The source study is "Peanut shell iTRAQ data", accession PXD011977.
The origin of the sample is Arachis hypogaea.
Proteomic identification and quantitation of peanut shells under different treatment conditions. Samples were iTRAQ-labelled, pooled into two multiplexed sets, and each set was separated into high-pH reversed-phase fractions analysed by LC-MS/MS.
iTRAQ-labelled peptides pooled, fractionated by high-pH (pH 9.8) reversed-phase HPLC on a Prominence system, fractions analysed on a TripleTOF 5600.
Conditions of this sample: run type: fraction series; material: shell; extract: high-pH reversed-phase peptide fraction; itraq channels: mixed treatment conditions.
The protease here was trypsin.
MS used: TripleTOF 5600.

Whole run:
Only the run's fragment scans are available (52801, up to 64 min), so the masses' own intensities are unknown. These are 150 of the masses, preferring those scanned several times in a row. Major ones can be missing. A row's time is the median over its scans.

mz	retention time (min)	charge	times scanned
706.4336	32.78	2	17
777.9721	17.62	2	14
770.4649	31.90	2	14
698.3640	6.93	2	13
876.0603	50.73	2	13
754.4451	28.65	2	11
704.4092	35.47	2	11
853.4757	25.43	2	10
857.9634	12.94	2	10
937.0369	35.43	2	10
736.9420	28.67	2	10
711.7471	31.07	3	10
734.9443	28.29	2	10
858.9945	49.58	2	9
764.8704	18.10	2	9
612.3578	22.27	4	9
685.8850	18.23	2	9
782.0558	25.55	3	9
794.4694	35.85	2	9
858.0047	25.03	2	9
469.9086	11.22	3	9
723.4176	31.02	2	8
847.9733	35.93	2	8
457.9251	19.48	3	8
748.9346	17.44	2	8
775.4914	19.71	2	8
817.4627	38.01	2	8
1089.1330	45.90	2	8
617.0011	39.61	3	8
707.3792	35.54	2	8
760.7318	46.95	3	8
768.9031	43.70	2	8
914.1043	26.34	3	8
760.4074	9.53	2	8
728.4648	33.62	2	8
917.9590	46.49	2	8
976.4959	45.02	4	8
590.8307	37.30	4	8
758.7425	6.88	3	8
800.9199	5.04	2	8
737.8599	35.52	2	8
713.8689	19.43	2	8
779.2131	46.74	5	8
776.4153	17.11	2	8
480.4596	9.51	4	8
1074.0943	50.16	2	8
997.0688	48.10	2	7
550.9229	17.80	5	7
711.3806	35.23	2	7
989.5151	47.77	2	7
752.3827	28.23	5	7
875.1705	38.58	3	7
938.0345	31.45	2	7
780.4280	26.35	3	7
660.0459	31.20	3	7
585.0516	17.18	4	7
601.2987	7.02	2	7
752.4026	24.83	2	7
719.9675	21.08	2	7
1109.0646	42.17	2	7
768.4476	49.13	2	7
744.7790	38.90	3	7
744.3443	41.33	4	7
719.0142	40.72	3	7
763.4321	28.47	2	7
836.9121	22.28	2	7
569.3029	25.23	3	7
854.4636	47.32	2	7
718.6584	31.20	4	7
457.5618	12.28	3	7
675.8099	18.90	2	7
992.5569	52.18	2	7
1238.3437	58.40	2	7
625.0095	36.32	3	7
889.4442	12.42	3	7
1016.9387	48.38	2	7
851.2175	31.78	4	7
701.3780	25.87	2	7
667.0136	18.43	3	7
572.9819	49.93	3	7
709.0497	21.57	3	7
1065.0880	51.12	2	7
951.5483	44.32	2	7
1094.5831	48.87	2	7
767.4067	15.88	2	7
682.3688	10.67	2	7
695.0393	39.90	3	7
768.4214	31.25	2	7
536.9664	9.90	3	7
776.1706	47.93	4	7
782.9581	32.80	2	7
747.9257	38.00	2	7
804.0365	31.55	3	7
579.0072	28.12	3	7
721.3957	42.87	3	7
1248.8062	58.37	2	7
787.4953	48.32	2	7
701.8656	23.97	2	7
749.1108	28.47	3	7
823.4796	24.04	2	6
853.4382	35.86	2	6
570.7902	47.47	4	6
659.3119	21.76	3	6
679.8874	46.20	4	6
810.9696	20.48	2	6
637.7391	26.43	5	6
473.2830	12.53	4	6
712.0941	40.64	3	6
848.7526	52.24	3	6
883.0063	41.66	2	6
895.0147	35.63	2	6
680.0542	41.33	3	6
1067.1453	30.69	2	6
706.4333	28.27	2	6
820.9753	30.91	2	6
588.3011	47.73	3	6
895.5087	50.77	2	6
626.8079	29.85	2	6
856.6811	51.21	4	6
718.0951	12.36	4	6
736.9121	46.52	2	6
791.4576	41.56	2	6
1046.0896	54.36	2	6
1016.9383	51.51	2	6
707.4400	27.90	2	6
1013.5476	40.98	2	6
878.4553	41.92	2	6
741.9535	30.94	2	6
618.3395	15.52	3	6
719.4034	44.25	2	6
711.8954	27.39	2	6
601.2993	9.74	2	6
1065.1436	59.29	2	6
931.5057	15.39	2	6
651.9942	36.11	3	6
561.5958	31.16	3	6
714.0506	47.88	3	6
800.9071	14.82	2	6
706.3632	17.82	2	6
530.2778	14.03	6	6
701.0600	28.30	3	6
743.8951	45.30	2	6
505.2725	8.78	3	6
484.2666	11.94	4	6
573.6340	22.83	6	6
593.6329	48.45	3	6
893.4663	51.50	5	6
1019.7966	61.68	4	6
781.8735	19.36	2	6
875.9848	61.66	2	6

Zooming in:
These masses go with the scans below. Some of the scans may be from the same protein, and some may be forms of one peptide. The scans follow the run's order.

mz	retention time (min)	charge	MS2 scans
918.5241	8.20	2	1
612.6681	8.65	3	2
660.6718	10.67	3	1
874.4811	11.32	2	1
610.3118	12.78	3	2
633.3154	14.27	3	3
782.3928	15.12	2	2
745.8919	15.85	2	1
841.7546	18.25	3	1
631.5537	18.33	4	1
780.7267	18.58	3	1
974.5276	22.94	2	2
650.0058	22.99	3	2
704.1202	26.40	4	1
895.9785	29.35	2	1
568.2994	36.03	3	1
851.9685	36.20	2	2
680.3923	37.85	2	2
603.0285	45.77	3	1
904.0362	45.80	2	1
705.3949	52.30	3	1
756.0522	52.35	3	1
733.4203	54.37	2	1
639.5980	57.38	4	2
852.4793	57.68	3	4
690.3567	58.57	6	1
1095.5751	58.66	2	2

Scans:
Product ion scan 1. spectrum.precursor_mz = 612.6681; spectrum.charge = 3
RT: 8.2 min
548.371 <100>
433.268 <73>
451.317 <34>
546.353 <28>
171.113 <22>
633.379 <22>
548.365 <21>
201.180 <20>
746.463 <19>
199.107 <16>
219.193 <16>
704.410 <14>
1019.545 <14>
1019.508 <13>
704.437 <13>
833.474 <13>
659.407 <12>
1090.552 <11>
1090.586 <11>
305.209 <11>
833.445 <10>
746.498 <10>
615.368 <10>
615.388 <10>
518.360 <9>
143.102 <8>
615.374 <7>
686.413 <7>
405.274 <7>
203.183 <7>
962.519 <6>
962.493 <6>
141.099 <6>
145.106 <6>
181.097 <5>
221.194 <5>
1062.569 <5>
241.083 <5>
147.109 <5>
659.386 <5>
Best match: (+304.21)-QISAEEGAPTPK(+304.21) (confidence 99%)
Assignments: y1 = 451.317, y2 = 548.371, y4 = 746.463, b1 = 433.268, b2 = 546.353, b3 = 633.379, b4 = 704.437, b5 = 833.474, b6 = 962.519, b7 = 1019.545, b8 = 1090.552, b3-H2O = 615.374, b4-H2O = 686.413, a1 = 405.274, a2 = 518.360, a8 = 1062.569, int PT-CO = 171.113, int PT-H2O = 181.097, int PT = 199.107, whole tag = 305.209

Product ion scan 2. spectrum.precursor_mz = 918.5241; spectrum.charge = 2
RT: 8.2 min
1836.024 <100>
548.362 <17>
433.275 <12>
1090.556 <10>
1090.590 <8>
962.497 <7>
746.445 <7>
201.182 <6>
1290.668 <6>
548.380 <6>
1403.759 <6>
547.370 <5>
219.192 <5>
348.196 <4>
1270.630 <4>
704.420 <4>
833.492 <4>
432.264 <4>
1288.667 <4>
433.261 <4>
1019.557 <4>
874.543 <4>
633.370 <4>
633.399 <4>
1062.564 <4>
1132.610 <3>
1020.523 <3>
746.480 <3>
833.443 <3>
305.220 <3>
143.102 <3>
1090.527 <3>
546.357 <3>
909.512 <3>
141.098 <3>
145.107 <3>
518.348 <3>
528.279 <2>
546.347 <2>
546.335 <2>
Same neutral mass as scan 1, in a different charge state and at about the same time. The peaks in common include that scan's b1, b2, b4, b8, y2 and y4.
Best match: (+304.21)-QISAEEGAPTPK(+304.21) (confidence 99%)
Assignments: y2 = 548.362, y4 = 746.480, y6 = 874.543, y8 = 1132.610, y10 = 1290.668, y11 = 1403.759, b1 = 433.275, b2 = 546.357, b3 = 633.399, b4 = 704.420, b6 = 962.497, b8 = 1090.556, b10 = 1288.667, a8 = 1062.564, precursor-H2O 2+ = 909.512, precursor = 1836.024

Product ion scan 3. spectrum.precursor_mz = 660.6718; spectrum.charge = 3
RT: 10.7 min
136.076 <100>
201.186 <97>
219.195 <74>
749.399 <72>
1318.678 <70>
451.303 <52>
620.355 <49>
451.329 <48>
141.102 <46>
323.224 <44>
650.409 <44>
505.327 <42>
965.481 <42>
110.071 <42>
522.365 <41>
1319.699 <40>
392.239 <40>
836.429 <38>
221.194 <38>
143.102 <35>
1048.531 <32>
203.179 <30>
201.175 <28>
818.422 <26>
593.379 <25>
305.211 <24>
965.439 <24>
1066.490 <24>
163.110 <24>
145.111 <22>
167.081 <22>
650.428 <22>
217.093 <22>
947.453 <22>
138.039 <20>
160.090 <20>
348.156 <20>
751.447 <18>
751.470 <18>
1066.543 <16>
Best match: (+304.21)-SIDESETYTGAAK(+304.21) (confidence 99%)
Assignments: y2 = 522.365, y4 = 650.409, y5 = 751.470, b1 = 392.239, b2 = 505.327, b3 = 620.355, b4 = 749.399, b5 = 836.429, b6 = 965.481, b5-H2O = 818.422, b6-H2O = 947.453, imm. Y = 136.076, whole tag = 305.211

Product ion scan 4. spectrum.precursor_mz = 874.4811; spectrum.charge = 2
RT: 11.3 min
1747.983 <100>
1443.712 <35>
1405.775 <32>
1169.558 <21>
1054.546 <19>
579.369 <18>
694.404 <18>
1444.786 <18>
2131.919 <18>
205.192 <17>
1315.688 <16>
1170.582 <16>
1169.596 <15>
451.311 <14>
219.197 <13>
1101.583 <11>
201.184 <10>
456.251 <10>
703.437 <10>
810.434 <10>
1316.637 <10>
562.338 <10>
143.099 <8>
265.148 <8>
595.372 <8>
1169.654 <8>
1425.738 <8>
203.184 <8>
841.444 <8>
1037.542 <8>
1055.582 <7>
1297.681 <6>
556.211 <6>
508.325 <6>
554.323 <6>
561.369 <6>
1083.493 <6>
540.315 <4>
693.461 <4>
Best match: INDIRVEVDDQK(+304.21) (confidence 99%)
Assignments: y1 = 451.311, y2 = 579.369, y3 = 694.404, y6 = 1037.542, y9 = 1405.775, b4 = 456.251, b9 = 1054.546, b10 = 1169.596

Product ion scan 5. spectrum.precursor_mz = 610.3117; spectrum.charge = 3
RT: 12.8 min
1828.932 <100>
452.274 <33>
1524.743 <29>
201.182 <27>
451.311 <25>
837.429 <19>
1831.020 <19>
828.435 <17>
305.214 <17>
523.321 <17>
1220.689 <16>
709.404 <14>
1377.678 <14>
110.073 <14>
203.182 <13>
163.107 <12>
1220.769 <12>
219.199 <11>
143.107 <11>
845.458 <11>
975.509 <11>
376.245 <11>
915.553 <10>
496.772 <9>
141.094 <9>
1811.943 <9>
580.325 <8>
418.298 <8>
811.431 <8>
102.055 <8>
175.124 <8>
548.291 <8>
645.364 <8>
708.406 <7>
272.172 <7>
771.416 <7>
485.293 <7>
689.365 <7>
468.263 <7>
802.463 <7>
Best match: (+304.21)-FAGQEFGTTTGRPR (confidence 99%)
Assignments: y2 = 272.172, y4 = 485.293, y8 = 845.458, y9 2+ = 496.772, y13 = 1377.678, b1 = 452.274, b2 = 523.321, b4 = 708.406, b5 = 837.429, y4-NH3 = 468.263, y7-NH3 = 771.416, y8-NH3 = 828.435, y9-NH3 = 975.509, imm. E = 102.055, whole tag = 305.214

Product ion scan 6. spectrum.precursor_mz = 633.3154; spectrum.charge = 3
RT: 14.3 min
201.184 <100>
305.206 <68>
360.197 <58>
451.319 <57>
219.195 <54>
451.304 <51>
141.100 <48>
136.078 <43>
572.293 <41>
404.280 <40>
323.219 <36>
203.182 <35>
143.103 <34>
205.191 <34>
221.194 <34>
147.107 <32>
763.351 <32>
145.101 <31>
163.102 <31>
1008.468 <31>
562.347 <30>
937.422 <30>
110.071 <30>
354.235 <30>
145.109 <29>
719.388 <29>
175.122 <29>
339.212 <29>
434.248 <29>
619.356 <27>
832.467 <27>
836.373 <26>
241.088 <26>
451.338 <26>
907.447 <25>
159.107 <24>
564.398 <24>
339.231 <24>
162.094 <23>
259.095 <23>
Best match: (+304.21)-EIDGLESSGVSC(+57.02)QGR (confidence 99%)
Assignments: y1 = 175.122, y3 = 360.197, y7 = 763.351, y9 = 937.422, b1 = 434.248, b4 = 719.388, b5 = 832.467

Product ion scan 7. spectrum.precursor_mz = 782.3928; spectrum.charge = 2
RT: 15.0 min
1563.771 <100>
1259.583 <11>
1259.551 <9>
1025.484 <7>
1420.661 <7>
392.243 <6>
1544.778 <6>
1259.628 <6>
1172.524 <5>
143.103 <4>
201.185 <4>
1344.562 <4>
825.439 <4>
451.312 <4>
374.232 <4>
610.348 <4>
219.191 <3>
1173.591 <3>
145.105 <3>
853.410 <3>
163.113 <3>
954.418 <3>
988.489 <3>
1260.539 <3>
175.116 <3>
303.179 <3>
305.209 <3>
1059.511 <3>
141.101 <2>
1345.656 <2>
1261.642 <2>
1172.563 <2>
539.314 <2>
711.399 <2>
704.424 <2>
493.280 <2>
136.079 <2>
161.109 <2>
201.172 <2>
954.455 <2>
Best match: (+304.21)-SFATGGYAAMQR (confidence 99%)
Assignments: y1 = 175.116, y2 = 303.179, y8 = 853.410, y9 = 954.455, y10 = 1025.484, y11 = 1172.563, b1 = 392.243, b2 = 539.314, b3 = 610.348, b4 = 711.399, b6 = 825.439, b7 = 988.489, b10 = 1261.642

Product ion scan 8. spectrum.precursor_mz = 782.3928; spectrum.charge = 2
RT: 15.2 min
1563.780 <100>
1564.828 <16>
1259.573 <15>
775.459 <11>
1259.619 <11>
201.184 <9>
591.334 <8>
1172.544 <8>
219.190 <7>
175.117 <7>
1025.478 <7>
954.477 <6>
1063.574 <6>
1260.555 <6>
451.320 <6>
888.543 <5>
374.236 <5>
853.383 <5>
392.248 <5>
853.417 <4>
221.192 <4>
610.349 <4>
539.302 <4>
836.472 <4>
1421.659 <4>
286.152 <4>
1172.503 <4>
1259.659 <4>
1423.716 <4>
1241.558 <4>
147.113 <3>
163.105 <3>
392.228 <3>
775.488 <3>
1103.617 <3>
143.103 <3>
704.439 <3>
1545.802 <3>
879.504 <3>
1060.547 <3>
Same precursor as scan 7 and at about the same time. The peaks in common include scan 7's b1, b2, b3, y1, y10 and y11.
Best match: (+304.21)-SFATGGYAAMQR (confidence 90%)
Assignments: y1 = 175.117, y8 = 853.383, y10 = 1025.478, y11 = 1172.544, b1 = 392.248, b2 = 539.302, b3 = 610.349, y2-NH3 = 286.152, precursor = 1563.780

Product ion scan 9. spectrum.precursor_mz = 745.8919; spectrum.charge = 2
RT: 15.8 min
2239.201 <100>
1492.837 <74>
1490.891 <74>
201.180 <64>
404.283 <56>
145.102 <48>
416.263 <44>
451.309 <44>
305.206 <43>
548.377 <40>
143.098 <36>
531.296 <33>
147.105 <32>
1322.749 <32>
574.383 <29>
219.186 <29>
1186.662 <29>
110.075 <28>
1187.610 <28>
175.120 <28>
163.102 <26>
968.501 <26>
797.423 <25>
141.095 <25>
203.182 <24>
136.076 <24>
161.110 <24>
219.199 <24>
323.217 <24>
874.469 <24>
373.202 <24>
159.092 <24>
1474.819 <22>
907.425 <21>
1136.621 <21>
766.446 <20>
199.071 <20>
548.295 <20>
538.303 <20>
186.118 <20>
Best match: unassigned

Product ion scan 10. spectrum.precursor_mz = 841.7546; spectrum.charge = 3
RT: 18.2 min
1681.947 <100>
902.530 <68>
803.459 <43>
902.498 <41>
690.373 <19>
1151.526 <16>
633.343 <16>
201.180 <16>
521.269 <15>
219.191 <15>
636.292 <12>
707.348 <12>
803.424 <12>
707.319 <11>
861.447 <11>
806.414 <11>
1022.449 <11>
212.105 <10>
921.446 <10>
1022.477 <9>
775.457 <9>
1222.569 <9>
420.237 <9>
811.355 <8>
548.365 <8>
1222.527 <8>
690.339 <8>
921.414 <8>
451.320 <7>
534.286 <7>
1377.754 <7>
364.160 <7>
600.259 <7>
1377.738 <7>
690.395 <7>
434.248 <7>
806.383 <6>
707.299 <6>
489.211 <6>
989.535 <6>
Best match: (+304.21)-EAQGLVPNSTAETDVADSATSR (confidence 99%)
Assignments: y5 = 521.269, y6 = 636.292, y7 = 707.319, y8 = 806.414, y9 = 921.414, y10 = 1022.477, y11 = 1151.526, y12 = 1222.569, y16 2+ = 811.355, b1 = 434.248, b3 = 633.343, b4 = 690.373, b5 = 803.459, b6 = 902.530, a5 = 775.457, int PN = 212.105, int PNSTAE = 600.259

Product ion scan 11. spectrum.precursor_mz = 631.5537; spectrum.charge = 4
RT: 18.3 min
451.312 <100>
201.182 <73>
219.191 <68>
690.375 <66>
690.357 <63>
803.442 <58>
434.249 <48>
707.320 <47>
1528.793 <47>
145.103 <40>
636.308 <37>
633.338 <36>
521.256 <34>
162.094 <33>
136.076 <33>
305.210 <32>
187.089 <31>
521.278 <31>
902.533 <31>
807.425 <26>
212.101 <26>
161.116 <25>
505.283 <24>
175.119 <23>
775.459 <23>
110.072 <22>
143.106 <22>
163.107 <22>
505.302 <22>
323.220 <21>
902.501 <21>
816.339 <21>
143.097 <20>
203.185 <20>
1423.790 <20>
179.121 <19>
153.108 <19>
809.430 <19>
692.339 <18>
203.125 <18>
Same neutral mass as scan 10, at another charge and at about the same time. Recurring here: that scan's b1, b4, b5, b6 and y7.
Best match: (+304.21)-EAQGLVPNSTAETDVADSATSR (confidence 90%)
Assignments: y1 = 175.119, y7 = 707.320, b1 = 434.249, b2 = 505.302, b4 = 690.375, b5 = 803.442, b6 = 902.533, a5 = 775.459

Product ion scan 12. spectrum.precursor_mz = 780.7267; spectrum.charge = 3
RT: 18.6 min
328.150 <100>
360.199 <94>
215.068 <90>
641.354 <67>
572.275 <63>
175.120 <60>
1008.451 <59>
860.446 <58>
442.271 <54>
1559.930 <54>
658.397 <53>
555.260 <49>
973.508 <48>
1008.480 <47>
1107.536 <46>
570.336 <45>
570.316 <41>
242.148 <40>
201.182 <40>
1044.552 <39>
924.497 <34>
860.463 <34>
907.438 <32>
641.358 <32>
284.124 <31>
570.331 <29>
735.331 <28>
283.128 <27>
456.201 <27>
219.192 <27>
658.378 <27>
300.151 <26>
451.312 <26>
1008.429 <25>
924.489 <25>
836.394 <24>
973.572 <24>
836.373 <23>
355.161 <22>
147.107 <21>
Best match: (+304.21)-HQAPADANDAALSDLQLER via the M+1 peak (confidence 50%); else (+304.21)-HQAPADAN(+0.98)DAALSDLQLER (confidence 15%); else (+304.21)-HQAPADAN(+0.98)DAAISDLQLER (confidence 15%)
Assignments (first sequence): y1 = 175.120, y5 = 658.397, y7 = 860.446, y9 = 1044.552, b1 = 442.271, b2 = 570.331, b3 = 641.358, b6 = 924.489, int PAD = 284.124, int APAD = 355.161

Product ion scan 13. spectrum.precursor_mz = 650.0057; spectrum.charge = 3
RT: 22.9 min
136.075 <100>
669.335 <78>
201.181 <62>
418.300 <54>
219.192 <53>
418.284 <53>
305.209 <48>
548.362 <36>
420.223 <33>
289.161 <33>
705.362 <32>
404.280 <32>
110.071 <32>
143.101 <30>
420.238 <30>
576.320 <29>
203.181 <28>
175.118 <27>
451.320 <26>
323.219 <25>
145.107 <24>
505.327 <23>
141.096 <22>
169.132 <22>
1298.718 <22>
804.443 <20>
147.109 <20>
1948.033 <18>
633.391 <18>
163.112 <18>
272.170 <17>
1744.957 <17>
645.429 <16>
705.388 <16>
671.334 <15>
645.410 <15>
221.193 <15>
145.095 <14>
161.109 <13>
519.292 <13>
Best match: (+304.21)-LINPQTMM(+15.99)LGQEPR (confidence 50%); else (+304.21)-LINPQTM(+15.99)MLGQEPR (confidence 35%)
Same sequence; the site is what is uncertain.
Assignments (first sequence): y1 = 175.118, y2 = 272.170, b1 = 418.300, b3 = 645.429, precursor = 1948.033

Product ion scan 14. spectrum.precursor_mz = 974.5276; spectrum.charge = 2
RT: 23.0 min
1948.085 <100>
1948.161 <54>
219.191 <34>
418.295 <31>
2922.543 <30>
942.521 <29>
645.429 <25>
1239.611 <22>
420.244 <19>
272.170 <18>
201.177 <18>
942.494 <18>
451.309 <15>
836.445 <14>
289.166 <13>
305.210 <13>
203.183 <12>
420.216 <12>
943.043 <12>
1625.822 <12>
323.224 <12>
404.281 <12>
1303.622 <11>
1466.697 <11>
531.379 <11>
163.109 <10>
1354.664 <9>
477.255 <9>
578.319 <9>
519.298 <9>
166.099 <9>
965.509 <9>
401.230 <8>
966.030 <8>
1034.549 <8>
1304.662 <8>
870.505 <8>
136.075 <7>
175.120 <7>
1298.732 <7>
Best match: (+304.21)-LINPQTMM(+15.99)LGQEPR (confidence 45%); else (+304.21)-LINPQTM(+15.99)MLGQEPR (confidence 45%)
Same sequence; the site is what is uncertain.
Assignments (first sequence): y1 = 175.120, y2 = 272.170, y11 = 1303.622, b1 = 418.295, b2 = 531.379, b3 = 645.429, y11-CH4SO = 1239.611, precursor-CH4SO 2+ = 942.521, precursor-H2O 2+ = 965.509

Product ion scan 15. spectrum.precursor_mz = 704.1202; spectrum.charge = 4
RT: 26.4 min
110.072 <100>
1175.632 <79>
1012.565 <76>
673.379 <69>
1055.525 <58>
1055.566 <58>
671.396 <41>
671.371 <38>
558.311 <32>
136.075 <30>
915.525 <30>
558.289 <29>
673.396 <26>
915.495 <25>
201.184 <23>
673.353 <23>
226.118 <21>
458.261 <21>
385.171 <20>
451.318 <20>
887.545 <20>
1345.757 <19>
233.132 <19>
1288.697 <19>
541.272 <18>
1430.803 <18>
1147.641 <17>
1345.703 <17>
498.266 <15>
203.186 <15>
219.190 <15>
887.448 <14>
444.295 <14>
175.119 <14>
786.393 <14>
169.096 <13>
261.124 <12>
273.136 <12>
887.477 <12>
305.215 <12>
Best match: (+304.21)-RPDLEPYIGLHYPATDIPQASR (confidence 99%)
Assignments: y1 = 175.119, y5 = 558.289, y6 = 671.396, y8 = 887.448, y10 = 1055.566, b3 = 673.396, b5 = 915.525, b5 2+ = 458.261, b6 = 1012.565, b7 = 1175.632, b8 = 1288.697, b9 = 1345.757, b9 2+ = 673.379, y5-NH3 = 541.272, a7 = 1147.641, int PA = 169.096, int PQ = 226.118, int PY = 261.124, int PATD = 385.171, imm. H = 110.072, imm. Y = 136.075, whole tag = 305.215

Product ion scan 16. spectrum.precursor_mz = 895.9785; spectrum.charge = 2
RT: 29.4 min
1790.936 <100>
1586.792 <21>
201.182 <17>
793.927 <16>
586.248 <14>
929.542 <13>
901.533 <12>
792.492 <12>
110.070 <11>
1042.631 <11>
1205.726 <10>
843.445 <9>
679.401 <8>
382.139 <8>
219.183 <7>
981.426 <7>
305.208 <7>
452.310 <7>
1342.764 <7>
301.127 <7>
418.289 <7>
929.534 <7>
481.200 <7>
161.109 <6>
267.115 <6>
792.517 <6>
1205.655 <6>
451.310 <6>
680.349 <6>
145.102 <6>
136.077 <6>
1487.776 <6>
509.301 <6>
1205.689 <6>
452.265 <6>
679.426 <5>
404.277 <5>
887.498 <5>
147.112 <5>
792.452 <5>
Best match: (+304.21)-FGLGLHLYHEDVS (confidence 99%)
Assignments: y5 = 586.248, b2 = 509.301, b4 = 679.401, b5 = 792.492, b6 = 929.542, b7 = 1042.631, b8 = 1205.689, b9 = 1342.764, b11 2+ = 793.927, b12 2+ = 843.445, y8-H2O = 981.426, precursor = 1790.936, int HEDV = 481.200, imm. H = 110.070, imm. Y = 136.077

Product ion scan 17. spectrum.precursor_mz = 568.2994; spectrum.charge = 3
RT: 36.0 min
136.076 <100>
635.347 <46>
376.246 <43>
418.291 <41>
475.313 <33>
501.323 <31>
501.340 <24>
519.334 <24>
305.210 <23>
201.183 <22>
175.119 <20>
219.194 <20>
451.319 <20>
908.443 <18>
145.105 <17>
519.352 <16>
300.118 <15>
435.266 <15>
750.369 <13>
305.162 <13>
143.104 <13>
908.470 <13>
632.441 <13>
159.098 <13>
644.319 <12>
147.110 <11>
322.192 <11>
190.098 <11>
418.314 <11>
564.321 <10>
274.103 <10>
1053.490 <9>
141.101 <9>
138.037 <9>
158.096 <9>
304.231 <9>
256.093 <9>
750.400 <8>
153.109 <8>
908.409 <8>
Best match: (+304.21)-ITLYGTDAEIFR (confidence 99%)
Assignments: y1 = 175.119, y2 = 322.192, y3 = 435.266, y4 = 564.321, y5 = 635.347, y6 = 750.369, y8 = 908.443, b1 = 418.291, b2 = 519.352, y2-NH3 = 305.162, y9-H2O = 1053.490, b2-H2O = 501.340, int GTD-H2O = 256.093, int GTD = 274.103, imm. Y = 136.076, whole tag = 305.210

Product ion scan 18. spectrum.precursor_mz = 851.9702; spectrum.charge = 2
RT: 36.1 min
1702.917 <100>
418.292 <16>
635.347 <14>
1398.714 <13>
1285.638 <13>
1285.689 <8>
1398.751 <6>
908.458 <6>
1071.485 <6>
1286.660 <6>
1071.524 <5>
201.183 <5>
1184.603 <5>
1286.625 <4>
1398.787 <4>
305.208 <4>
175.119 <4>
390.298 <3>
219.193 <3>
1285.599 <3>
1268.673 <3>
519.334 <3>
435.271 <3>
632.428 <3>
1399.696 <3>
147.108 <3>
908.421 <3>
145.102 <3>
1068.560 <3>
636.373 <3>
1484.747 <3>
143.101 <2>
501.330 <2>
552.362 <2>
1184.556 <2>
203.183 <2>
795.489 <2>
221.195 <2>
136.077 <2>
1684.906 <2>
The same neutral mass as scan 17, at another charge and at about the same time. Shared peaks include that scan's b1, y1, y3, y5 and y8.
Best match: (+304.21)-ITLYGTDAEIFR (confidence 99%)
Assignments: y1 = 175.119, y3 = 435.271, y5 = 635.347, y8 = 908.458, y9 = 1071.524, y10 = 1184.603, y11 = 1285.638, b1 = 418.292, b3 = 632.428, b4 = 795.489, b9 = 1268.673, b2-H2O = 501.330, a1 = 390.298, imm. Y = 136.077

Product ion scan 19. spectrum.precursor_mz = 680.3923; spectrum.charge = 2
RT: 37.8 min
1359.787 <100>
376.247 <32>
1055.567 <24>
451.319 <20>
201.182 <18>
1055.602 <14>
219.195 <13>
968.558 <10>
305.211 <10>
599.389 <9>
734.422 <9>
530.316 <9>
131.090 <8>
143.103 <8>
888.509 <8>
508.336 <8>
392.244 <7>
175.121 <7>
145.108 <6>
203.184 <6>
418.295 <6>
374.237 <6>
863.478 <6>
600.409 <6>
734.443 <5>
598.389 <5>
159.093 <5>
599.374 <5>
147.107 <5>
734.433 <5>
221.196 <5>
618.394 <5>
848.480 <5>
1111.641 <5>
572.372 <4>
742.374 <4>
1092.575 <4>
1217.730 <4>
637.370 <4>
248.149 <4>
Best match: (+304.21)-SLIYAFVSR (confidence 70%)
Assignments: y1 = 175.121, y6 = 742.374, y8 = 968.558, b1 = 392.244, b3-H2O = 600.409, precursor = 1359.787, whole tag = 305.211

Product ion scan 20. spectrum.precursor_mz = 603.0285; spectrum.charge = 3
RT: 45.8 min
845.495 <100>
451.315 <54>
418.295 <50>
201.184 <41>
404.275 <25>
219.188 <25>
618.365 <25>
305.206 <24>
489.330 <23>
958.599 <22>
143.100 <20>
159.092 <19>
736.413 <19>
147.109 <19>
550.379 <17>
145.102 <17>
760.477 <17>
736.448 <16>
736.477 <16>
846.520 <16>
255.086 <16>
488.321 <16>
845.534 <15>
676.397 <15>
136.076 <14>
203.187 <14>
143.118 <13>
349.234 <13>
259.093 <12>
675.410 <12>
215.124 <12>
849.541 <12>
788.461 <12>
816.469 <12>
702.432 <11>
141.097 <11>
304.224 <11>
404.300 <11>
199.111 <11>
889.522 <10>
Best match: (+304.21)-LAEGLGILGEVK(+304.21) (confidence 99%)
Assignments: y1 = 451.315, y2 = 550.379, y4 = 736.448, y5 = 849.541, b1 = 418.295, b2 = 489.330, b3 = 618.365, b4 = 675.410, b6 = 845.495, b7 = 958.599

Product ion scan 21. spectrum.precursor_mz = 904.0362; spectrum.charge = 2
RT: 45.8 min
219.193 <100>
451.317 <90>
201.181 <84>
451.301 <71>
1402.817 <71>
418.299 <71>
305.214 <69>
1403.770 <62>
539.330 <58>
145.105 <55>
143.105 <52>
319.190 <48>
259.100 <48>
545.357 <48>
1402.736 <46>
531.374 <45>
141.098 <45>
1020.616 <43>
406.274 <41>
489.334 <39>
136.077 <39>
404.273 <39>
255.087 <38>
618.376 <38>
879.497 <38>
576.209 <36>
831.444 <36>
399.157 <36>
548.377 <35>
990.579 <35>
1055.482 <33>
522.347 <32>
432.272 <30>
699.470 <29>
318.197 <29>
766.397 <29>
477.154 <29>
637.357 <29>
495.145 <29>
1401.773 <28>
Same neutral mass as scan 20, at another charge and at about the same time. Recurring here: that scan's b1, b2, b3 and y1.
Best match: (+304.21)-LAEGLGILGEVK(+304.21) (confidence 90%)
Assignments: y1 = 451.317, b1 = 418.299, b2 = 489.334, b3 = 618.376, whole tag = 305.214

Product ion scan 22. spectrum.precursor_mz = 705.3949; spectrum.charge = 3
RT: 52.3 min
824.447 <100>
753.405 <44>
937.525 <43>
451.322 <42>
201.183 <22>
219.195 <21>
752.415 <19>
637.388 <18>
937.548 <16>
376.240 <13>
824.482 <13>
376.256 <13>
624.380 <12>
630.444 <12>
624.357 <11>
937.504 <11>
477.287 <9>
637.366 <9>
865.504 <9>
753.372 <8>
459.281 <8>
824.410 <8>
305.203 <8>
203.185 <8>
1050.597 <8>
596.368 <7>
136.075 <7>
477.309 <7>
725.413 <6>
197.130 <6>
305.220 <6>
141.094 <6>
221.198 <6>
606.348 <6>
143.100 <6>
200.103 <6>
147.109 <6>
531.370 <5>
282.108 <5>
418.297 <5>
Best match: (+304.21)-ATFEALIAQLDGEK(+304.21) (confidence 99%)
Assignments: y1 = 451.322, y3 = 637.388, y4 = 752.415, y5 = 865.504, b1 = 376.256, b3 = 624.357, b4 = 753.405, b5 = 824.447, b6 = 937.525, b7 = 1050.597, y9-NH3 2+ = 637.366, b2-H2O = 459.281, b3-H2O = 606.348, a3 = 596.368, a4 = 725.413, int AQ = 200.103

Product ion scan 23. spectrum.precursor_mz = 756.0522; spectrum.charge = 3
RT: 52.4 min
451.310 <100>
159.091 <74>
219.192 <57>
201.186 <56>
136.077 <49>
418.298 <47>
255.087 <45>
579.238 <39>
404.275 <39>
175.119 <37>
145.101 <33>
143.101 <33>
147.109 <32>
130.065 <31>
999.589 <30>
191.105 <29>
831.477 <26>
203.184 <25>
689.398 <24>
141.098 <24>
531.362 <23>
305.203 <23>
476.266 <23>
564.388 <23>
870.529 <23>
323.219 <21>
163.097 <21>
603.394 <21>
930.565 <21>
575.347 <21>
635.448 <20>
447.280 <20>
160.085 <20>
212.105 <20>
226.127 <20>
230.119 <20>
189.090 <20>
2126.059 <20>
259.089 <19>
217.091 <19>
Best match: (+304.21)-IAGGPLGEVTDPLYPGGSFD (confidence 60%)
Assignments: y6 = 579.238, b1 = 418.298, b7 = 870.529, b8 = 999.589, imm. Y = 136.077

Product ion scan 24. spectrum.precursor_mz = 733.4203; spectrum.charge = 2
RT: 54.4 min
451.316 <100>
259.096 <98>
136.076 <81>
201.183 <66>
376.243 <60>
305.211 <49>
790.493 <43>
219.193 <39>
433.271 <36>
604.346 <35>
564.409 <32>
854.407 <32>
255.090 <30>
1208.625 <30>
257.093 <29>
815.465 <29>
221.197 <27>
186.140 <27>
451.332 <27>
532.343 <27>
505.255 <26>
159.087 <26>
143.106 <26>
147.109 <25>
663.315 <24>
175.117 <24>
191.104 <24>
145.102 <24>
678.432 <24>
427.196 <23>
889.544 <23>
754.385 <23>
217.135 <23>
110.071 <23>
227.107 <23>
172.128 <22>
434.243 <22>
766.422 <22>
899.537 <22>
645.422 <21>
Best match: unassigned

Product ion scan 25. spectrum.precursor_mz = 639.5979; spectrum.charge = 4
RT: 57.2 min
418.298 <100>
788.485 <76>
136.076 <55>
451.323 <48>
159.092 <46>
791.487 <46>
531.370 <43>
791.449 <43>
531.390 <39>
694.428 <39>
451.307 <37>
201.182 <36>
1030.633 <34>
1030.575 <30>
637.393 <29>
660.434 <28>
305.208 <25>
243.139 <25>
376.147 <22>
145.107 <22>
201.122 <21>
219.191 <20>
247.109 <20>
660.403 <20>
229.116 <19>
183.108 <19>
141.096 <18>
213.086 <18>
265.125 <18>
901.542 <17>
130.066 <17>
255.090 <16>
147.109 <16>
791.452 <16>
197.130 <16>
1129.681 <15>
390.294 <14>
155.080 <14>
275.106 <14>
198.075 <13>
Best match: (+304.21)-LLEQLEVEYETLPGWK(+304.21) (confidence 99%)
Assignments: y1 = 451.323, y2 = 637.393, y3 = 694.428, y4 = 791.487, b1 = 418.298, b2 = 531.390, b3 = 660.434, b4 = 788.485, b6 = 1030.633, b7 = 1129.681, a1 = 390.294, int LE = 243.139, imm. Y = 136.076, imm. W = 159.092

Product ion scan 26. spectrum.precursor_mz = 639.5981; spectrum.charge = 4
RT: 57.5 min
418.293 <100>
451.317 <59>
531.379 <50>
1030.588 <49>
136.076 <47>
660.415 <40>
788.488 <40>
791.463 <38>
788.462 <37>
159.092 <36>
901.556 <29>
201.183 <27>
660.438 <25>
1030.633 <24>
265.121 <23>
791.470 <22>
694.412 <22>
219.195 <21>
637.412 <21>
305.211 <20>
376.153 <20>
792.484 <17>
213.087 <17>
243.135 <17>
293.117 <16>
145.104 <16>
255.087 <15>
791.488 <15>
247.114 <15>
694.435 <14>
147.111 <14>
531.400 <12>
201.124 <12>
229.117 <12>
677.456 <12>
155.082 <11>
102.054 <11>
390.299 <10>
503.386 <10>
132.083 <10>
The same precursor as scan 25 and at about the same time. Recurring here: that scan's b1, b2, b4, y1, y3 and y4.
Best match: (+304.21)-LLEQLEVEYETLPGWK(+304.21) (confidence 99%)
Assignments: y1 = 451.317, y3 = 694.412, y4 = 791.470, b1 = 418.293, b2 = 531.379, b3 = 660.415, b4 = 788.488, b5 = 901.556, b6 = 1030.588, a1 = 390.299, a2 = 503.386, int EV-CO = 201.124, int EV = 229.117, imm. E = 102.054, imm. Y = 136.076, imm. W = 159.092, whole tag = 305.211

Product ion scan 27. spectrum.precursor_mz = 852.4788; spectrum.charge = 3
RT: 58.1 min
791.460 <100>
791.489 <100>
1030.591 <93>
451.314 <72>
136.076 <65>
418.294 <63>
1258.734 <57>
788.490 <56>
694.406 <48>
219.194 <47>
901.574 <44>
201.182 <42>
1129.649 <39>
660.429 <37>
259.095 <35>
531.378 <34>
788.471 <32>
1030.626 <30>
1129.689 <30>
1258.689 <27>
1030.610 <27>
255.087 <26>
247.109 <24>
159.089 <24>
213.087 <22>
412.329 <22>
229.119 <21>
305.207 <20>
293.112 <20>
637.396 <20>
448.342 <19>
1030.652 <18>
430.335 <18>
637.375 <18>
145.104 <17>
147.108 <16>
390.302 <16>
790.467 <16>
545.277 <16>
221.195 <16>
Same neutral mass as scan 26, in a different charge state. Recurring here: that scan's b2, b3, b4, b5, b6, y1, y3 and y4.
Best match: (+304.21)-LLEQLEVEYETLPGWK(+304.21) (confidence 99%)
Assignments: y1 = 451.314, y2 = 637.396, y3 = 694.406, y4 = 791.460, b1 = 418.294, b2 = 531.378, b3 = 660.429, b4 = 788.490, b5 = 901.574, b6 = 1030.610, b7 = 1129.689, b8 = 1258.734, a1 = 390.302, int EV = 229.119, int EY = 293.112, imm. Y = 136.076, imm. W = 159.089

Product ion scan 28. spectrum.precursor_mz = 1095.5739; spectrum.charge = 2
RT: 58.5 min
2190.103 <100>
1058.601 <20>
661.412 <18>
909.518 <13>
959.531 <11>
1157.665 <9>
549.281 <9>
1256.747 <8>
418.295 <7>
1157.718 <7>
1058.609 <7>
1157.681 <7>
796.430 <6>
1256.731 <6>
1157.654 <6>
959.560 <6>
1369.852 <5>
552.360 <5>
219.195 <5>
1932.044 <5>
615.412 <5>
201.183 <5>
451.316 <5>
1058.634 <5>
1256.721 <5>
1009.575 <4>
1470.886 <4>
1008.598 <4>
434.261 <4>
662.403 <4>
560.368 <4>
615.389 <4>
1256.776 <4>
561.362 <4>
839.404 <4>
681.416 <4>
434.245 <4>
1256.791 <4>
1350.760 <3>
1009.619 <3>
Best match: (+304.21)-ENDSLLIFDEVMTGFR (confidence 60%); else (+304.21)-LARVAC(+57.02)MQENDFK(+304.21) (confidence 5%)
More than one peptide fits the precursor and some of the fragments.
Assignments (first sequence): y7 = 839.404, b1 = 434.261, precursor = 2190.103

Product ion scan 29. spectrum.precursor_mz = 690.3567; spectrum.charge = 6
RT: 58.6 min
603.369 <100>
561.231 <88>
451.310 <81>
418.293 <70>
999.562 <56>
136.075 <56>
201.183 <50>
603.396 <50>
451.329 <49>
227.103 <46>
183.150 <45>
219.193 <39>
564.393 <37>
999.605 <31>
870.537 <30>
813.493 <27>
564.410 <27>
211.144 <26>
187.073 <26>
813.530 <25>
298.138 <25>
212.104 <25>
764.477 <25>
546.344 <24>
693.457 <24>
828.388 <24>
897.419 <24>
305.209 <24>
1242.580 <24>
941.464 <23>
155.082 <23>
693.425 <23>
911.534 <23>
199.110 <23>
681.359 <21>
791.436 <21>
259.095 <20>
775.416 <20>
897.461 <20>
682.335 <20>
Best match: (+304.21)-IAGGPLGEVTDPLYPGGSFDPLGLADDPEAFAELK(+304.21) (confidence 90%)
Assignments: y1 = 451.310, y2 = 564.410, y3 = 693.457, y4 = 764.477, y5 = 911.534, b1 = 418.293, b3 = 546.344, b4 = 603.369, b6 = 813.493, b7 = 870.537, b8 = 999.562, int PEA = 298.138, imm. Y = 136.075, whole tag = 305.209

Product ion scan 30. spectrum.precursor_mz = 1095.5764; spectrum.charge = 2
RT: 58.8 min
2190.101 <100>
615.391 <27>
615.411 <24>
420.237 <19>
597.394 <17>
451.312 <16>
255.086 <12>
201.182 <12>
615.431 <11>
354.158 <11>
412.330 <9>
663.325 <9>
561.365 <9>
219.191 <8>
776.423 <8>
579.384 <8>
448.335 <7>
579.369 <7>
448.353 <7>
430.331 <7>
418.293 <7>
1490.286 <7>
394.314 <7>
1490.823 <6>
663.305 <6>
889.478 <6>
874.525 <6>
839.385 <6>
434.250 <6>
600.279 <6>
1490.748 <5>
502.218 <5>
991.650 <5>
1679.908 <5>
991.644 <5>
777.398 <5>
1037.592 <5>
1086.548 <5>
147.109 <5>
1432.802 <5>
Best match: (+304.21)-ENDSLLIFDEVMTGFR (confidence 60%)
Assignments: b1 = 434.250, b3 = 663.325, precursor-H2O 2+ = 1086.548, precursor = 2190.101

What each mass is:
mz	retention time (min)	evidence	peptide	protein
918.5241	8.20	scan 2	(+304.21)-QISAEEGAPTPK(+304.21)	SHSP domain-containing protein (A0A444YEY7)
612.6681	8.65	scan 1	(+304.21)-QISAEEGAPTPK(+304.21)	SHSP domain-containing protein (A0A444YEY7)
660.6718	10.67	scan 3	(+304.21)-SIDESETYTGAAK(+304.21)	Uncharacterized protein (A0A445AIP1)
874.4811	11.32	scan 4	INDIRVEVDDQK(+304.21)	SHSP domain-containing protein (A0A444YEY7)
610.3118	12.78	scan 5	(+304.21)-FAGQEFGTTTGRPR	PURA
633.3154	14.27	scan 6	(+304.21)-EIDGLESSGVSC(+57.02)QGR	PURA
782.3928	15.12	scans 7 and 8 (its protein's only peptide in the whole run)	(+304.21)-SFATGGYAAMQR	Phospho-2-dehydro-3-deoxyheptonate aldolase (A0A444X0M0) (rests on one peptide)
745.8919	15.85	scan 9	unassigned	-
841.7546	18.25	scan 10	(+304.21)-EAQGLVPNSTAETDVADSATSR	Uncharacterized protein (A0A445AIP1)
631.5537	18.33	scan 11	(+304.21)-EAQGLVPNSTAETDVADSATSR	Uncharacterized protein (A0A445AIP1)
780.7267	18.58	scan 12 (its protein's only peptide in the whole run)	(+304.21)-HQAPADANDAALSDLQLER via the M+1 peak (I or L uncertain)	Tubulin beta chain (A0A444YG88) (rests on one peptide)
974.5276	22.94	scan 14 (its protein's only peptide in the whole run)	(+304.21)-LINPQTMM(+15.99)LGQEPR (site uncertain)	MPN domain-containing protein (A0A445BC64) (rests on one peptide)
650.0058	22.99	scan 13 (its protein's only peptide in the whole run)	(+304.21)-LINPQTMM(+15.99)LGQEPR (site uncertain)	MPN domain-containing protein (A0A445BC64) (rests on one peptide)
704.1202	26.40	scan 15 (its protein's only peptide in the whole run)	(+304.21)-RPDLEPYIGLHYPATDIPQASR	phyB (rests on one peptide)
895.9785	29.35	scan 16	(+304.21)-FGLGLHLYHEDVS	DNA repair RAD52-like protein (A0A445A6K5)
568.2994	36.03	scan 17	(+304.21)-ITLYGTDAEIFR	DNA repair RAD52-like protein (A0A445A6K5)
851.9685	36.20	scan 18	(+304.21)-ITLYGTDAEIFR	DNA repair RAD52-like protein (A0A445A6K5)
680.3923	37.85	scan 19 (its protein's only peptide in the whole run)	(+304.21)-SLIYAFVSR (uncertain)	Vesicle-associated membrane protein (A0A445DH96), if the peptide is right (rests on one peptide)
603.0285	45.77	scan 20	(+304.21)-LAEGLGILGEVK(+304.21)	AAA+ ATPase domain-containing protein (A0A444YA21)
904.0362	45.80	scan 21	(+304.21)-LAEGLGILGEVK(+304.21)	AAA+ ATPase domain-containing protein (A0A444YA21)
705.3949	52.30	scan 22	(+304.21)-ATFEALIAQLDGEK(+304.21)	AAA+ ATPase domain-containing protein (A0A444YA21)
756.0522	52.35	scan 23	(+304.21)-IAGGPLGEVTDPLYPGGSFD (uncertain)	Chlorophyll a-b binding protein, chloroplastic (A0A445CYP2), if the peptide is right
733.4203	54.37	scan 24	unassigned	-
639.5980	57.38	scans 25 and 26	(+304.21)-LLEQLEVEYETLPGWK(+304.21)	PURA
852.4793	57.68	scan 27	(+304.21)-LLEQLEVEYETLPGWK(+304.21)	PURA
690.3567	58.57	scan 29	(+304.21)-IAGGPLGEVTDPLYPGGSFDPLGLADDPEAFAELK(+304.21)	Chlorophyll a-b binding protein, chloroplastic (A0A445CYP2)
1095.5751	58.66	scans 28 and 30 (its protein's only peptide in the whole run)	(+304.21)-ENDSLLIFDEVMTGFR (uncertain)	glutamate-1-semialdehyde 2,1-aminomutase (A0A444YG97), if the peptide is right (rests on one peptide)

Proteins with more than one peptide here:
- Scans 1, 2 and 4: 2 peptides of SHSP domain-containing protein (Ahy_B07g088599, A0A444YEY7). These scans cover residues 64-75 and 191-202 of its 268 residues.
- Scans 3, 10 and 11: 2 peptides of Uncharacterized protein (Ahy_B02g060558, A0A445AIP1). These scans cover residues 135-156 and 170-182 of its 194 residues.
- Scans 5, 6, 25, 26 and 27: 3 peptides of Adenylosuccinate synthetase, chloroplastic (PURA, A0A444ZJY2). These scans cover residues 144-158, 353-366 and 425-440 of its 486 residues.
- Scans 16, 17 and 18: 2 peptides of DNA repair RAD52-like protein (Ahy_B03g067332, A0A445A6K5). These scans cover residues 127-138 and 170-182 of its 182 residues.
- Scans 20, 21 and 22: 2 peptides of AAA+ ATPase domain-containing protein (Ahy_B07g086498, A0A444YA21). These scans cover residues 274-285 and 609-622 of its 1008 residues.